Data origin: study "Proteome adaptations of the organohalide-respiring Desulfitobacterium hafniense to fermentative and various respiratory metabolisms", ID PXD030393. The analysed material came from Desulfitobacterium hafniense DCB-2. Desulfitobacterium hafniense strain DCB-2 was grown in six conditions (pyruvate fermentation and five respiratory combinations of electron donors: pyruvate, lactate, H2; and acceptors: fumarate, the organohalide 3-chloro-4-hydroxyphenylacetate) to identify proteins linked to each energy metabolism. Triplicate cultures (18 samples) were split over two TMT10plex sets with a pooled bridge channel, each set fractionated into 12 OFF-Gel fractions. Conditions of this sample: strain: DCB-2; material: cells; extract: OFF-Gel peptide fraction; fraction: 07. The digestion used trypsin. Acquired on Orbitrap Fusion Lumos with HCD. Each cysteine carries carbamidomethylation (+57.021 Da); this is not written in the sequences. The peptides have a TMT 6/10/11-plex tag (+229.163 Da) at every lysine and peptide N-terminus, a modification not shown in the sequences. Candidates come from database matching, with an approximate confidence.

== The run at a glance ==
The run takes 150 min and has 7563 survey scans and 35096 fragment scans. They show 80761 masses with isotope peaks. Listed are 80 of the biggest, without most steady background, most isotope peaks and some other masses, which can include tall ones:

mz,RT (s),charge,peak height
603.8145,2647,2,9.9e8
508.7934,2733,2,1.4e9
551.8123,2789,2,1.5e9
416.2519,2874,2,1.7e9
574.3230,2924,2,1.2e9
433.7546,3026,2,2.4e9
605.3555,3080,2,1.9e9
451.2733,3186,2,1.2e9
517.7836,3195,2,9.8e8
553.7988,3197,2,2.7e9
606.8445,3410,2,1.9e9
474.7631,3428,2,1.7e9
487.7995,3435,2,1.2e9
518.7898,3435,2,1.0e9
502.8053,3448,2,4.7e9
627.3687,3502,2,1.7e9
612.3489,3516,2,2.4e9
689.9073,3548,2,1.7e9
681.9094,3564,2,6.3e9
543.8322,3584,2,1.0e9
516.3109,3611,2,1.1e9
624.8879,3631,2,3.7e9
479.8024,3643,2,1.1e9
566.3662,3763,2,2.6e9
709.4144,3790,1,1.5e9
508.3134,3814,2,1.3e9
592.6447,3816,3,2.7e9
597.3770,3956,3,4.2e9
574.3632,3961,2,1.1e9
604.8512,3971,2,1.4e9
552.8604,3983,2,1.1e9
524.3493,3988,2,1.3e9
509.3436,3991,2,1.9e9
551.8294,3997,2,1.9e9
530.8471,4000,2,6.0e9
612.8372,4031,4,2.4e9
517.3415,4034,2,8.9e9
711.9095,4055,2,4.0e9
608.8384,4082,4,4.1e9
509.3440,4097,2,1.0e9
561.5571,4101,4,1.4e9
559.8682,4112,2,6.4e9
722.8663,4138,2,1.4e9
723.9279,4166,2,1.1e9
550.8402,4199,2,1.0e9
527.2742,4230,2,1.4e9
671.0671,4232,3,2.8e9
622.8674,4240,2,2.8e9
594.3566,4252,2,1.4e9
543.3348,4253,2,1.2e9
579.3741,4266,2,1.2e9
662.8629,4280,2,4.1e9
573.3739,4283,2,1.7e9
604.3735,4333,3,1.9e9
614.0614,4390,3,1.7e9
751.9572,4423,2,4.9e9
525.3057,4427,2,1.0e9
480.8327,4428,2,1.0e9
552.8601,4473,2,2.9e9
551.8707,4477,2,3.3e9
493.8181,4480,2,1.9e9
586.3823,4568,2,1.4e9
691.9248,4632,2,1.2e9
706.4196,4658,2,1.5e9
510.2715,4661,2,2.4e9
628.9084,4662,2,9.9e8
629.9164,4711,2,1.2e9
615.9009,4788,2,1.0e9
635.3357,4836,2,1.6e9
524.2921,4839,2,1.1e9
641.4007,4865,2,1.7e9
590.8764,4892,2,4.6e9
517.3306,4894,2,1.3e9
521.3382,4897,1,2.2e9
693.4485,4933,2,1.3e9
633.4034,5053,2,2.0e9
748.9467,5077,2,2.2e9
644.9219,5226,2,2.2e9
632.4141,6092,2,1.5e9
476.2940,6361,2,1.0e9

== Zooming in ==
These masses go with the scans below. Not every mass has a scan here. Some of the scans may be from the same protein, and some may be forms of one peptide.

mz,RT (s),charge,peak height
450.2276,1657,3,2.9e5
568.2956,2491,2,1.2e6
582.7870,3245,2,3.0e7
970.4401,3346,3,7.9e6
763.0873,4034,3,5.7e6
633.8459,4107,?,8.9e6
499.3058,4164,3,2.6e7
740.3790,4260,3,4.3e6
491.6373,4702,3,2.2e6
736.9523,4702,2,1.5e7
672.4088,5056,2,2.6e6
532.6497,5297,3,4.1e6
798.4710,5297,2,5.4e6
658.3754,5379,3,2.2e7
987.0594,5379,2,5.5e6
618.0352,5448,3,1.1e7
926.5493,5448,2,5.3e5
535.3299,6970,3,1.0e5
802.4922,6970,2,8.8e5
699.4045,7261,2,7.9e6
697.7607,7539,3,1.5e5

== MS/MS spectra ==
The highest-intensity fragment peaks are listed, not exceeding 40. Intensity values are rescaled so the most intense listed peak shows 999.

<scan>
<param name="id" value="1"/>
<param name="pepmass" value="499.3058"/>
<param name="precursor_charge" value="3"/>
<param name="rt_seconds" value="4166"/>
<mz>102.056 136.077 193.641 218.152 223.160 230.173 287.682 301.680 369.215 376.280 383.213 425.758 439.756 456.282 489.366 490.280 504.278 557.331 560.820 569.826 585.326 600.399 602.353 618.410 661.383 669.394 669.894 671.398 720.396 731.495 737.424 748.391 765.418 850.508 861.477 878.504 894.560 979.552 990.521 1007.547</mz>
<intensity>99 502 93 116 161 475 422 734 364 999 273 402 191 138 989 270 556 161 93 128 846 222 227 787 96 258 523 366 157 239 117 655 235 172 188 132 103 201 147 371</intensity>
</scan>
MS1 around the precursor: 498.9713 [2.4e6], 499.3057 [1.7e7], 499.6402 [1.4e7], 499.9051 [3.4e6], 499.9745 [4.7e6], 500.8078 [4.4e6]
Peak identities: 102.06 (imm. E), 136.08 (imm. Y), 193.64 (b(1)++), 230.17 (tag ion), 301.68 (b(3)++), 376.28 (y(1)), 383.21 (b(4)++), 439.76 (b(5)++), 456.28 (b(2)-NH3), 489.37 (y(2)), 504.28 (b(6)++), 560.82 (b(7)++), 585.33 (b(3)-NH3), 600.40 (y(3)-H2O), 602.35 (b(3)), 618.41 (y(3)), 731.50 (y(4)), 737.42 (a(4)), 748.39 (b(4)-NH3), 765.42 (b(4)), 850.51 (a(5)), 861.48 (b(5)-NH3), 878.50 (b(5)), 894.56 (y(5)), 979.55 (a(6)), 990.52 (b(6)-NH3), 1007.55 (b(6))
Peptide: RSEYLELK
Estimated confidence: 0.99

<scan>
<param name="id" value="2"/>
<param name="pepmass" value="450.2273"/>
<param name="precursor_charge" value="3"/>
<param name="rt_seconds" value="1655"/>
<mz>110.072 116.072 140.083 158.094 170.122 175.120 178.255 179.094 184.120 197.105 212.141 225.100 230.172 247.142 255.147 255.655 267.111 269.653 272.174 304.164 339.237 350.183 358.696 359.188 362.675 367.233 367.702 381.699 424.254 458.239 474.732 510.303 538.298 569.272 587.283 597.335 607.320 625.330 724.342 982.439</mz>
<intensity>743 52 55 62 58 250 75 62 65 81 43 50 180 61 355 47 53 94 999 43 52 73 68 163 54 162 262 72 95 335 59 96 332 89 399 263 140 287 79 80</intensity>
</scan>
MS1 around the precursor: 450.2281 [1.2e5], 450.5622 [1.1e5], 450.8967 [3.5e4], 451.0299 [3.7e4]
Peak identities: 110.07 (imm. H), 158.09 (y(1)-NH3), 175.12 (y(1)), 184.12 (b(1)++), 197.11 (int. SH-CO), 225.10 (int. SH), 230.17 (tag ion), 255.15 (y(2)-NH3), 267.11 (int. HQ(+0.98)), 269.65 (b(3)++), 272.17 (y(2)), 304.16 (b(4)-H2O++), 339.24 (a(1)), 362.68 (y(6)++), 367.23 (b(1)), 381.70 (b(5)++), 424.25 (b(2)), 458.24 (y(4)), 474.73 (b(7)++), 510.30 (a(3)), 538.30 (b(3)), 569.27 (y(5)-H2O), 587.28 (y(5)), 597.34 (a(4)), 607.32 (b(4)-H2O), 625.33 (b(4)), 724.34 (y(6)), 982.44 (y(9))
Peptide: HGNSHQ(+0.98)GEPR
Estimated confidence: 0.99

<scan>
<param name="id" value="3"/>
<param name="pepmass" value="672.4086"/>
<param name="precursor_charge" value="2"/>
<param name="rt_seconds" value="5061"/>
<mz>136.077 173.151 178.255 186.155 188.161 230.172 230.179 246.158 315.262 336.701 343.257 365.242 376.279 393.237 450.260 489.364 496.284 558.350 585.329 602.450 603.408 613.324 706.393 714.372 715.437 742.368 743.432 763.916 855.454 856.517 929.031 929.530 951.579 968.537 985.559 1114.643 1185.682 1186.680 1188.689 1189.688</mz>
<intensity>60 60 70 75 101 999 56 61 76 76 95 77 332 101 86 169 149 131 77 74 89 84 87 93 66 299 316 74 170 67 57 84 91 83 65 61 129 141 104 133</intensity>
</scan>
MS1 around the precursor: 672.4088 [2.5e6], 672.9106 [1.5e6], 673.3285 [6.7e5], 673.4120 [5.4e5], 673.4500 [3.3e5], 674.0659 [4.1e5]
Peak identities: 136.08 (imm. Y), 230.17 (tag ion), 365.24 (a(1)), 376.28 (y(1)), 393.24 (b(1)), 450.26 (b(2)), 489.36 (y(2)), 585.33 (a(3)), 602.45 (y(3)), 613.32 (b(3)), 714.37 (a(4)), 742.37 (b(4)), 855.45 (b(5)), 951.58 (y(6)), 968.54 (b(6))
Peptide: YGYEIIK
Estimated confidence: 0.99

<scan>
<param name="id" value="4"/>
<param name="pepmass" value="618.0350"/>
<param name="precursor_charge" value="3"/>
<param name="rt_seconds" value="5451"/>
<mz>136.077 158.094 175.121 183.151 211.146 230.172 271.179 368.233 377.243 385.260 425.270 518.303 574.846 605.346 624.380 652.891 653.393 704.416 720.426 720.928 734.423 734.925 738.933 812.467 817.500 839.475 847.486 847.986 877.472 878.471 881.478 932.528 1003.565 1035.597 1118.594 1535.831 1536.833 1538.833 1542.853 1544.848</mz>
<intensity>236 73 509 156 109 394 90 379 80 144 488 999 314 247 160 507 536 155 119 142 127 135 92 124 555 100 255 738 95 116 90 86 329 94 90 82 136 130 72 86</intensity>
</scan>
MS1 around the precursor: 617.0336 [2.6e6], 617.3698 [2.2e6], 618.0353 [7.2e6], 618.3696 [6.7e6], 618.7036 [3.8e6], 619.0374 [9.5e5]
Peak identities: 136.08 (imm. Y), 158.09 (y(1)-NH3), 175.12 (y(1)), 183.15 (int. PL-CO), 211.15 (int. PL), 230.17 (tag ion), 271.18 (y(2)-NH3), 368.23 (y(3)-NH3), 377.24 (b(1)), 385.26 (y(3)), 425.27 (b(3)++), 518.30 (b(5)++), 574.85 (b(6)++), 605.35 (y(5)), 624.38 (b(7)++), 652.89 (b(8)++), 653.39 (b(8)++ M+1), 704.42 (y(6)), 734.42 (b(9)++), 734.93 (b(9)++ M+1), 817.50 (y(7)), 932.53 (y(8)), 1003.57 (y(9)), 1035.60 (b(5)), 1118.59 (y(10))
Peptide: FKDADLVGYPLR
Estimated confidence: 0.99

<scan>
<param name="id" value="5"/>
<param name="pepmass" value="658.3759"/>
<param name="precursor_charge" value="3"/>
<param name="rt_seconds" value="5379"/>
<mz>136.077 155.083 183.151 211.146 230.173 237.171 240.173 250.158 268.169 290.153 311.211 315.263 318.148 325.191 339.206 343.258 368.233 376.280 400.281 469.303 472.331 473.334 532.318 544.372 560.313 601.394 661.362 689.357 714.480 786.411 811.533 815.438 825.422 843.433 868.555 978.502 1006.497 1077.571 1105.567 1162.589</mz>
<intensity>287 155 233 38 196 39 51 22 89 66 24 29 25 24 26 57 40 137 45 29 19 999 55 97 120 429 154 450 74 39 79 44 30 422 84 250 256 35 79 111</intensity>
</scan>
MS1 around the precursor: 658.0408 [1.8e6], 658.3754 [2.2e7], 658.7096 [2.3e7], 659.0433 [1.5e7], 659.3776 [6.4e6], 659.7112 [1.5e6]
Peak identities: 136.08 (imm. Y), 155.08 (int. PG), 183.15 (int. PI-CO), 211.15 (int. PI), 230.17 (tag ion), 237.17 (y(2)++), 268.17 (int. GPI), 315.26 (a(1)), 318.15 (int. PGY), 325.19 (int. GPIG), 339.21 (int. PIGA), 343.26 (b(1)), 376.28 (y(1)), 400.28 (b(2)), 473.33 (y(2)), 532.32 (a(3)), 544.37 (y(3)), 560.31 (b(3)), 601.39 (y(4)), 661.36 (a(4)), 689.36 (b(4)), 714.48 (y(5)), 786.41 (b(5)), 811.53 (y(6)), 815.44 (a(6)), 825.42 (b(6)-H2O), 843.43 (b(6)), 868.56 (y(7)), 978.50 (a(7)), 1006.50 (b(7)), 1077.57 (a(8)), 1105.57 (b(8)), 1162.59 (b(9))
Peptide: LGCEPGYVGPIGAPK
Estimated confidence: 0.99

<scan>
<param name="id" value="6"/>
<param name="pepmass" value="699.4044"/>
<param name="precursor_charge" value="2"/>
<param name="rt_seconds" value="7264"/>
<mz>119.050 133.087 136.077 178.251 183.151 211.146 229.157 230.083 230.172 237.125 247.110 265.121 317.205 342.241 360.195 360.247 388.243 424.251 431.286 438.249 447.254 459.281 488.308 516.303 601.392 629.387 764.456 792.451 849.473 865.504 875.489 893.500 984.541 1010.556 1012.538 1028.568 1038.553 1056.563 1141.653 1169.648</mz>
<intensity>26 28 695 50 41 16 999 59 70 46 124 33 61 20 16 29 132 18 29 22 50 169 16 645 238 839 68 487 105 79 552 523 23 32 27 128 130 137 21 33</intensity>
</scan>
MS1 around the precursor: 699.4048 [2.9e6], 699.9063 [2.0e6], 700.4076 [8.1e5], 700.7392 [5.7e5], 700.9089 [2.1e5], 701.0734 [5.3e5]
Peak identities: 136.08 (imm. Y), 211.15 (y(2)-H2O), 229.16 (y(2)), 230.17 (tag ion), 237.13 (int. YT-CO), 247.11 (int. YT-H2O), 265.12 (int. YT), 317.21 (b(1)), 342.24 (y(3)), 360.25 (a(2)), 388.24 (b(2)), 431.29 (a(3)), 459.28 (b(3)), 488.31 (a(4)), 516.30 (b(4)), 601.39 (a(5)), 629.39 (b(5)), 764.46 (a(6)), 792.45 (b(6)), 865.50 (a(7)), 875.49 (b(7)-H2O), 893.50 (b(7)), 1010.56 (y(9)), 1028.57 (a(8)), 1038.55 (b(8)-H2O), 1056.56 (b(8)), 1141.65 (a(9)), 1169.65 (b(9))
Peptide: SAAGIYTYLPL
Estimated confidence: 0.99

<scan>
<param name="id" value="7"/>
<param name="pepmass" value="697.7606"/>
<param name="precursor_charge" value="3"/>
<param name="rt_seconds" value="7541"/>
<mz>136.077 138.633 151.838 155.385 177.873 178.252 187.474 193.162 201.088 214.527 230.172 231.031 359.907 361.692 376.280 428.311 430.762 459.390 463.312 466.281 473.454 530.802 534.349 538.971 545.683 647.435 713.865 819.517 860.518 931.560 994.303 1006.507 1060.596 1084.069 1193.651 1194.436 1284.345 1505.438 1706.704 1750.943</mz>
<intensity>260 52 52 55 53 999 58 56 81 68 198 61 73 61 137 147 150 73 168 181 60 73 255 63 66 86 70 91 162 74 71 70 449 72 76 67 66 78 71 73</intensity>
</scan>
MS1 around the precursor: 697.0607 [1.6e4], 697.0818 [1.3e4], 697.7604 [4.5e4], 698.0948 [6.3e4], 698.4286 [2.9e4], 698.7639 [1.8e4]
Peak identities: 136.08 (imm. Y), 230.17 (tag ion), 376.28 (y(1)), 428.31 (b(2)), 463.31 (y(2)), 534.35 (y(3)), 647.44 (y(4)), 819.52 (y(6)), 860.52 (b(6)), 931.56 (b(7)), 1060.60 (b(8))
Peptide: VVPTAYAEIVATIASK
Estimated confidence: 0.99

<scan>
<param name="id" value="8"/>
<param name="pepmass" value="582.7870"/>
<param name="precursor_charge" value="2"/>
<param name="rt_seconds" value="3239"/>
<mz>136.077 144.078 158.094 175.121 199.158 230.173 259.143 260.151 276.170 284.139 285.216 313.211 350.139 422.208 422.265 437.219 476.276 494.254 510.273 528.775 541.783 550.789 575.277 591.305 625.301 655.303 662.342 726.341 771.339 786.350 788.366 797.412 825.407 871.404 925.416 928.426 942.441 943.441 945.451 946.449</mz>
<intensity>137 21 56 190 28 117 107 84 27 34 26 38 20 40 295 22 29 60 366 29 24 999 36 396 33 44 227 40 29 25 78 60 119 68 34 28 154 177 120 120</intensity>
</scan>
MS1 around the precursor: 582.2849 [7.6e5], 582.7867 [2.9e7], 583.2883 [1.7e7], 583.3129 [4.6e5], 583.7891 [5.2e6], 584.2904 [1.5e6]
Peak identities: 136.08 (imm. Y), 158.09 (y(1)-NH3), 175.12 (y(1)), 230.17 (tag ion), 259.14 (y(2)-NH3), 276.17 (y(2)), 350.14 (int. YDA), 422.21 (y(3)-NH3), 476.28 (b(2)-CH4SO), 510.27 (y(4)), 550.79 (precursor-CH4SO++), 591.31 (b(3)-CH4SO), 625.30 (y(5)), 655.30 (b(3)), 662.34 (b(4)-CH4SO), 726.34 (b(4)), 771.34 (y(6)-NH3), 788.37 (y(6)), 825.41 (b(5)-CH4SO), 871.40 (b(5)-H2O)
Peptide: M(+15.99)YDAYTR
Estimated confidence: 0.99

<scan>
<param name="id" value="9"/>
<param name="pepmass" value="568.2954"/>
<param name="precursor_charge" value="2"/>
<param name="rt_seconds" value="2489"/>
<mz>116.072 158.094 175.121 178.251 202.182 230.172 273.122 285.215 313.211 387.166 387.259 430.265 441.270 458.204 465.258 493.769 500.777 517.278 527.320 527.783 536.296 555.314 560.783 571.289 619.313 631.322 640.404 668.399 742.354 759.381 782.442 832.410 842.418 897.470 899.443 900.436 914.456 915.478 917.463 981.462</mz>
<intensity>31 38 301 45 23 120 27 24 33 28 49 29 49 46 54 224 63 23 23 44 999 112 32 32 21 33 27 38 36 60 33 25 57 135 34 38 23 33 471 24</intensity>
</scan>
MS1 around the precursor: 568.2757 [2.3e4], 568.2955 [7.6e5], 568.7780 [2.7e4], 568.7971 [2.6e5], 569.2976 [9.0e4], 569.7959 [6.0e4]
Peak identities: 158.09 (y(1)-NH3), 175.12 (y(1)), 230.17 (tag ion), 273.12 (y(2)-NH3), 387.17 (y(3)-NH3), 441.27 (b(2)-CH4SO), 517.28 (y(4)), 536.30 (precursor-CH4SO++), 555.31 (b(3)-CH4SO), 619.31 (b(3)), 631.32 (y(5)), 668.40 (b(4)-CH4SO), 742.35 (y(6)-NH3), 759.38 (y(6)), 782.44 (b(5)-CH4SO), 897.47 (b(6)-CH4SO)
Peptide: M(+15.99)QNLNDR
Estimated confidence: 0.99

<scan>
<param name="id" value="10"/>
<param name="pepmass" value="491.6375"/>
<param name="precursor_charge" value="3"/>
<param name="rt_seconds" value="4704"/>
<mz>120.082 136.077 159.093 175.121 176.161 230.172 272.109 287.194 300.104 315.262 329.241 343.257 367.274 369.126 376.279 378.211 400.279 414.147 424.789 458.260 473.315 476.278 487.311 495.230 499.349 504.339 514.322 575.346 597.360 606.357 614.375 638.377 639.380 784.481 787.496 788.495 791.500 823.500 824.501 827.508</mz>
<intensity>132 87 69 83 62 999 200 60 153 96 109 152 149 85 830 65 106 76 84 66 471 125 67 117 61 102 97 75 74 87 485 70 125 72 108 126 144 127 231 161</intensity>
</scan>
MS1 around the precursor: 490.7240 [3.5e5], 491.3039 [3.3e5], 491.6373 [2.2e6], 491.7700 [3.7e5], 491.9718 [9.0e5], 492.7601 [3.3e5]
Peak identities: 230.17 (tag ion), 287.19 (b(1)), 376.28 (y(1)), 400.28 (b(2)), 487.31 (y(2)-NH3), 499.35 (b(3)), 504.34 (y(2)), 614.38 (b(4)), 784.48 (b(6))
Peptide: GIVDIGNAQK
Estimated confidence: 0.99

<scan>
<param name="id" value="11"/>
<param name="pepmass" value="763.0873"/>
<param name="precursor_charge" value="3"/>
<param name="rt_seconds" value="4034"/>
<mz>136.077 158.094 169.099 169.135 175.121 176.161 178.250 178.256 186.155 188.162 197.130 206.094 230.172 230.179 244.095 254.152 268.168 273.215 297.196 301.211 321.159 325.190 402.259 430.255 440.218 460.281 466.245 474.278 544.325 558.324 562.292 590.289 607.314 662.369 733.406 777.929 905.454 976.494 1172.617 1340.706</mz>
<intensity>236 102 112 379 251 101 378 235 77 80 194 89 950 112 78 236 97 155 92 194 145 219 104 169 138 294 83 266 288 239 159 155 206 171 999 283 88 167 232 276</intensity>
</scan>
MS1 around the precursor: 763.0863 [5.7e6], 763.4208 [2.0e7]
Peak identities: 136.08 (imm. Y), 158.09 (y(1)-NH3), 169.10 (int. PA), 169.14 (int. PV-CO), 175.12 (y(1)), 197.13 (int. PV), 230.17 (tag ion), 244.10 (int. AGD), 254.15 (int. PVG), 268.17 (int. APV), 273.22 (a(1)), 301.21 (b(1)), 321.16 (y(2)-NH3), 325.19 (int. PVAG), 402.26 (a(2)), 430.26 (b(2)), 440.22 (int. PVAGD), 466.25 (y(4)), 474.28 (b(4)++), 558.32 (b(6)++), 562.29 (a(3)), 590.29 (b(3)), 662.37 (y(6)), 733.41 (y(7)), 777.93 (b(11)++), 905.45 (y(9)), 976.49 (y(10)), 1172.62 (y(12)), 1340.71 (y(14))
Peptide: AECKPAPVAGDAPVGAYR
Estimated confidence: 0.99

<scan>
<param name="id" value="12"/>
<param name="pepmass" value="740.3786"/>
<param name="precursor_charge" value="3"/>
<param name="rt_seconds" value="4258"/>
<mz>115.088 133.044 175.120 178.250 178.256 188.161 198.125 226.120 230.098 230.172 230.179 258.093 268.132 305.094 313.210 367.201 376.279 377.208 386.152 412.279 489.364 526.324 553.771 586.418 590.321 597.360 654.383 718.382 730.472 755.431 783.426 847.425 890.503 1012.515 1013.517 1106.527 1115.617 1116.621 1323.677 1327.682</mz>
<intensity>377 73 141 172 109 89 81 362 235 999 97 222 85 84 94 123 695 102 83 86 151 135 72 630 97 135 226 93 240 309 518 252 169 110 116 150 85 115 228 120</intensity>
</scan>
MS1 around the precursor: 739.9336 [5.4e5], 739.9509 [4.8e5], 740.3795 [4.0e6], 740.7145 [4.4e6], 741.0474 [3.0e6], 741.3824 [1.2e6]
Peak identities: 133.04 (imm. C(cam)), 230.17 (tag ion), 305.09 (int. CGS), 376.28 (y(1)), 377.21 (b(1)), 386.15 (int. CPQ), 412.28 (b(2)-CH4SO), 489.36 (y(2)), 526.32 (b(3)-CH4SO), 586.42 (y(3)), 590.32 (b(3)), 597.36 (b(4)-CH4SO), 654.38 (b(5)-CH4SO), 718.38 (b(5)), 730.47 (y(5)), 783.43 (b(6)-CH4SO), 847.43 (b(6)), 890.50 (y(6)), 1115.62 (y(8)), 1116.62 (y(8) M+1)
Peptide: M(+15.99)VNAGEPCPQCGSPLK
Estimated confidence: 0.99

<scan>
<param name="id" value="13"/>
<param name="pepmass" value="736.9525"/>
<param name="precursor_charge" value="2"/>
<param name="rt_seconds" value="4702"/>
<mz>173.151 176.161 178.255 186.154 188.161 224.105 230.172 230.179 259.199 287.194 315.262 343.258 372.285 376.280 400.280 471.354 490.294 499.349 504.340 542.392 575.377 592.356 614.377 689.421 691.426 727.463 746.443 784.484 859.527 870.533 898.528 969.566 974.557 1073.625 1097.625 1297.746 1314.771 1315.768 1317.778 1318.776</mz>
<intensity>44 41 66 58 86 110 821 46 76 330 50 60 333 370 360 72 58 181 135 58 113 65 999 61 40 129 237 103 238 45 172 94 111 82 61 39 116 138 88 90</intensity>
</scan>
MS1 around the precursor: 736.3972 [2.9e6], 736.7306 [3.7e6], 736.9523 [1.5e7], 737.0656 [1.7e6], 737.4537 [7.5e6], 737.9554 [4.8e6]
The same neutral mass as scan 10, in a different charge state and at about the same time. Shared peaks include that scan's b(1), b(2), b(3), b(4), b(6), y(1) and y(2).
Peak identities: 230.17 (tag ion), 259.20 (a(1)), 287.19 (b(1)), 372.29 (a(2)), 376.28 (y(1)), 400.28 (b(2)), 471.35 (a(3)), 499.35 (b(3)), 504.34 (y(2)), 575.38 (y(3)), 614.38 (b(4)), 689.42 (y(4)), 727.46 (b(5)), 746.44 (y(5)), 784.48 (b(6)), 859.53 (y(6)), 870.53 (a(7)), 898.53 (b(7)), 969.57 (b(8)), 974.56 (y(7)), 1073.63 (y(8)), 1097.63 (b(9))
Peptide: GIVDIGNAQK
Estimated confidence: 0.99

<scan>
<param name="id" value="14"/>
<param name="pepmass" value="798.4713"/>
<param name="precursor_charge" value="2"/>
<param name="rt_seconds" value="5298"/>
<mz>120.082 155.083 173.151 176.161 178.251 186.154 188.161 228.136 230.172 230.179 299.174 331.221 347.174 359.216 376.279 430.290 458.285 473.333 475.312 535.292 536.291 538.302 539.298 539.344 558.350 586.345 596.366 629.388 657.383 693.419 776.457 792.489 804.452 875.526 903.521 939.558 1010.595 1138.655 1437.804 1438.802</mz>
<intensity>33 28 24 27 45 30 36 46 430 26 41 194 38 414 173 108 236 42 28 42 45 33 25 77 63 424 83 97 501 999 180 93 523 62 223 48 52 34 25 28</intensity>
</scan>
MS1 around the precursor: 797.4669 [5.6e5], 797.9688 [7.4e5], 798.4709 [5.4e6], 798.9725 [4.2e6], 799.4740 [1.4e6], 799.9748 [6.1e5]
Peak identities: 120.08 (imm. F), 155.08 (int. PG), 228.14 (int. VQ), 230.17 (tag ion), 299.17 (int. VQA), 331.22 (a(1)), 347.17 (int. QAF), 359.22 (b(1)), 376.28 (y(1)), 430.29 (a(2)), 458.29 (b(2)), 539.34 (y(2)), 558.35 (a(3)), 586.35 (b(3)), 596.37 (y(3)), 629.39 (a(4)), 657.38 (b(4)), 693.42 (y(4)), 776.46 (a(5)), 792.49 (y(5)), 804.45 (b(5)), 875.53 (a(6)), 903.52 (b(6)), 939.56 (y(6)), 1010.60 (y(7)), 1138.66 (y(8))
Peptide: EVQAFVPGYK
Estimated confidence: 0.99

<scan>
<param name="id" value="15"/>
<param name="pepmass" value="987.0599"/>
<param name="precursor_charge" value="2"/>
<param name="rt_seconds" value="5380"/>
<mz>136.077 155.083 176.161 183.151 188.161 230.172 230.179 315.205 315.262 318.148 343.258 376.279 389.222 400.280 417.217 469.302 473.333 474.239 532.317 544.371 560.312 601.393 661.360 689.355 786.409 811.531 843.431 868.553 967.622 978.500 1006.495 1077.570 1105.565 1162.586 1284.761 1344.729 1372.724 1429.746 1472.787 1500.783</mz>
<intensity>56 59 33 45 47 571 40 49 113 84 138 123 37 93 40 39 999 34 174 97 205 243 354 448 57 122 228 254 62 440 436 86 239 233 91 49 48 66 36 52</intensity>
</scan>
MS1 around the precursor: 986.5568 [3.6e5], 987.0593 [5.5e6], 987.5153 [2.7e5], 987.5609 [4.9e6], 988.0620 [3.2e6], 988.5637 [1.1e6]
The same neutral mass as scan 5, in a different charge state and at about the same time. The peaks in common include that scan's b(8), b(9), y(1), y(2), y(3), y(4), y(6) and y(7).
Peak identities: 136.08 (imm. Y), 155.08 (int. PG), 230.17 (tag ion), 315.26 (a(1)), 318.15 (int. PGY), 343.26 (b(1)), 376.28 (y(1)), 400.28 (b(2)), 417.22 (int. PGYV), 473.33 (y(2)), 474.24 (int. PGYVG), 532.32 (a(3)), 544.37 (y(3)), 560.31 (b(3)), 601.39 (y(4)), 661.36 (a(4)), 689.36 (b(4)), 786.41 (b(5)), 811.53 (y(6)), 843.43 (b(6)), 868.55 (y(7)), 967.62 (y(8)), 978.50 (a(7)), 1006.50 (b(7)), 1077.57 (a(8)), 1105.57 (b(8)), 1162.59 (b(9)), 1284.76 (y(11)), 1344.73 (a(11)), 1372.72 (b(11)), 1429.75 (b(12)), 1472.79 (a(13)), 1500.78 (b(13))
Peptide: LGCEPGYVGPIGAPK
Estimated confidence: 0.99

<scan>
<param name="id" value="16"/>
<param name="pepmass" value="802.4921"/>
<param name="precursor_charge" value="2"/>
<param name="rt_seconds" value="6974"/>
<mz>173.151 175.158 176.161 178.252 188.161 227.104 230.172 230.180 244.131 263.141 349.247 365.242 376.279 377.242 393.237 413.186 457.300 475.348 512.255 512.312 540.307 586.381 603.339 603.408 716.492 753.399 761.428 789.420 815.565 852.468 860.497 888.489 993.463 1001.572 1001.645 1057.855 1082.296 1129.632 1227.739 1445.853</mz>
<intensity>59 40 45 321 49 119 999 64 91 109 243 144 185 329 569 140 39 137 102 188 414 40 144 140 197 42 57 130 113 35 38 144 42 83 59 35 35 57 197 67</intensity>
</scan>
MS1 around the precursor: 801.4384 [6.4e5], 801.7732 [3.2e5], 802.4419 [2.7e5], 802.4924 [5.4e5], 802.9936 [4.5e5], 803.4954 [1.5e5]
Peak identities: 230.17 (tag ion), 349.25 (a(1)), 376.28 (y(1)), 377.24 (b(1)), 413.19 (int. PEW), 475.35 (y(2)), 512.26 (int. PEWV), 586.38 (y(3)-NH3), 603.34 (b(3)), 603.41 (y(3)), 716.49 (y(4)), 753.40 (int. PEWVLQ), 761.43 (a(4)), 789.42 (b(4)), 815.57 (y(5)), 860.50 (a(5)), 888.49 (b(5)), 1001.57 (b(6)), 1001.65 (y(6)), 1129.63 (b(7)), 1227.74 (y(8))
Peptide: FPEWVLQVK
Estimated confidence: 0.99

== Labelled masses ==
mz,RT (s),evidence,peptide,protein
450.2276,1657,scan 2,HGNSHQ(+0.98)GEPR,"KRT10 of Homo sapiens (or a close relative), a contaminant"
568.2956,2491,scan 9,M(+15.99)QNLNDR,"KRT10 of Homo sapiens (or a close relative), a contaminant"
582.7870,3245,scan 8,M(+15.99)YDAYTR,proS
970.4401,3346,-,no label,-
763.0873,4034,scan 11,AECKPAPVAGDAPVGAYR,proS
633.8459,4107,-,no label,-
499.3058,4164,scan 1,RSEYLELK,Dhaf_1244
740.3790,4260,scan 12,M(+15.99)VNAGEPCPQCGSPLK,proS
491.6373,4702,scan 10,GIVDIGNAQK,Dhaf_1244
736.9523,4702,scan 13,GIVDIGNAQK,Dhaf_1244
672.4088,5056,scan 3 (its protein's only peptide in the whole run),YGYEIIK,"Transcriptional regulator, PadR-like family (B8G2P3) (rests on one peptide)"
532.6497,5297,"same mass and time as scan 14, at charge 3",EVQAFVPGYK,Dhaf_1244
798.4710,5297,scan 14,EVQAFVPGYK,Dhaf_1244
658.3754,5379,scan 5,LGCEPGYVGPIGAPK,proS
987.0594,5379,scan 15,LGCEPGYVGPIGAPK,proS
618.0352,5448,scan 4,FKDADLVGYPLR,proS
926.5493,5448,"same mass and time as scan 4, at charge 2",FKDADLVGYPLR,proS
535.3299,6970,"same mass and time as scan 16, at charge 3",FPEWVLQVK,prmA
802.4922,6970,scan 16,FPEWVLQVK,prmA
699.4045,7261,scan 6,SAAGIYTYLPL,proS
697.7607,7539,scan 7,VVPTAYAEIVATIASK,Dhaf_1244

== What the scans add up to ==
- Scans 1, 7, 10, 13 and 14: 4 peptides of Acetaldehyde dehydrogenase (Dhaf_1244, B8G186). These scans cover residues 27-34, 143-158, 178-187 and 232-241 of its 297 residues.
- Scans 2 and 9: 2 peptides of Keratin, type I cytoskeletal 10 (KRT10, P13645, Homo sapiens), a common contaminant. These scans cover residues 150-156 and 185-194 of its 584 residues.
- Scans 4, 5, 6, 8, 11, 12 and 15: 6 peptides of Proline--tRNA ligase (proS, B8FR28). These scans cover residues 35-45, 177-183, 237-254, 328-342, 388-403 and 518-529 of its 575 residues.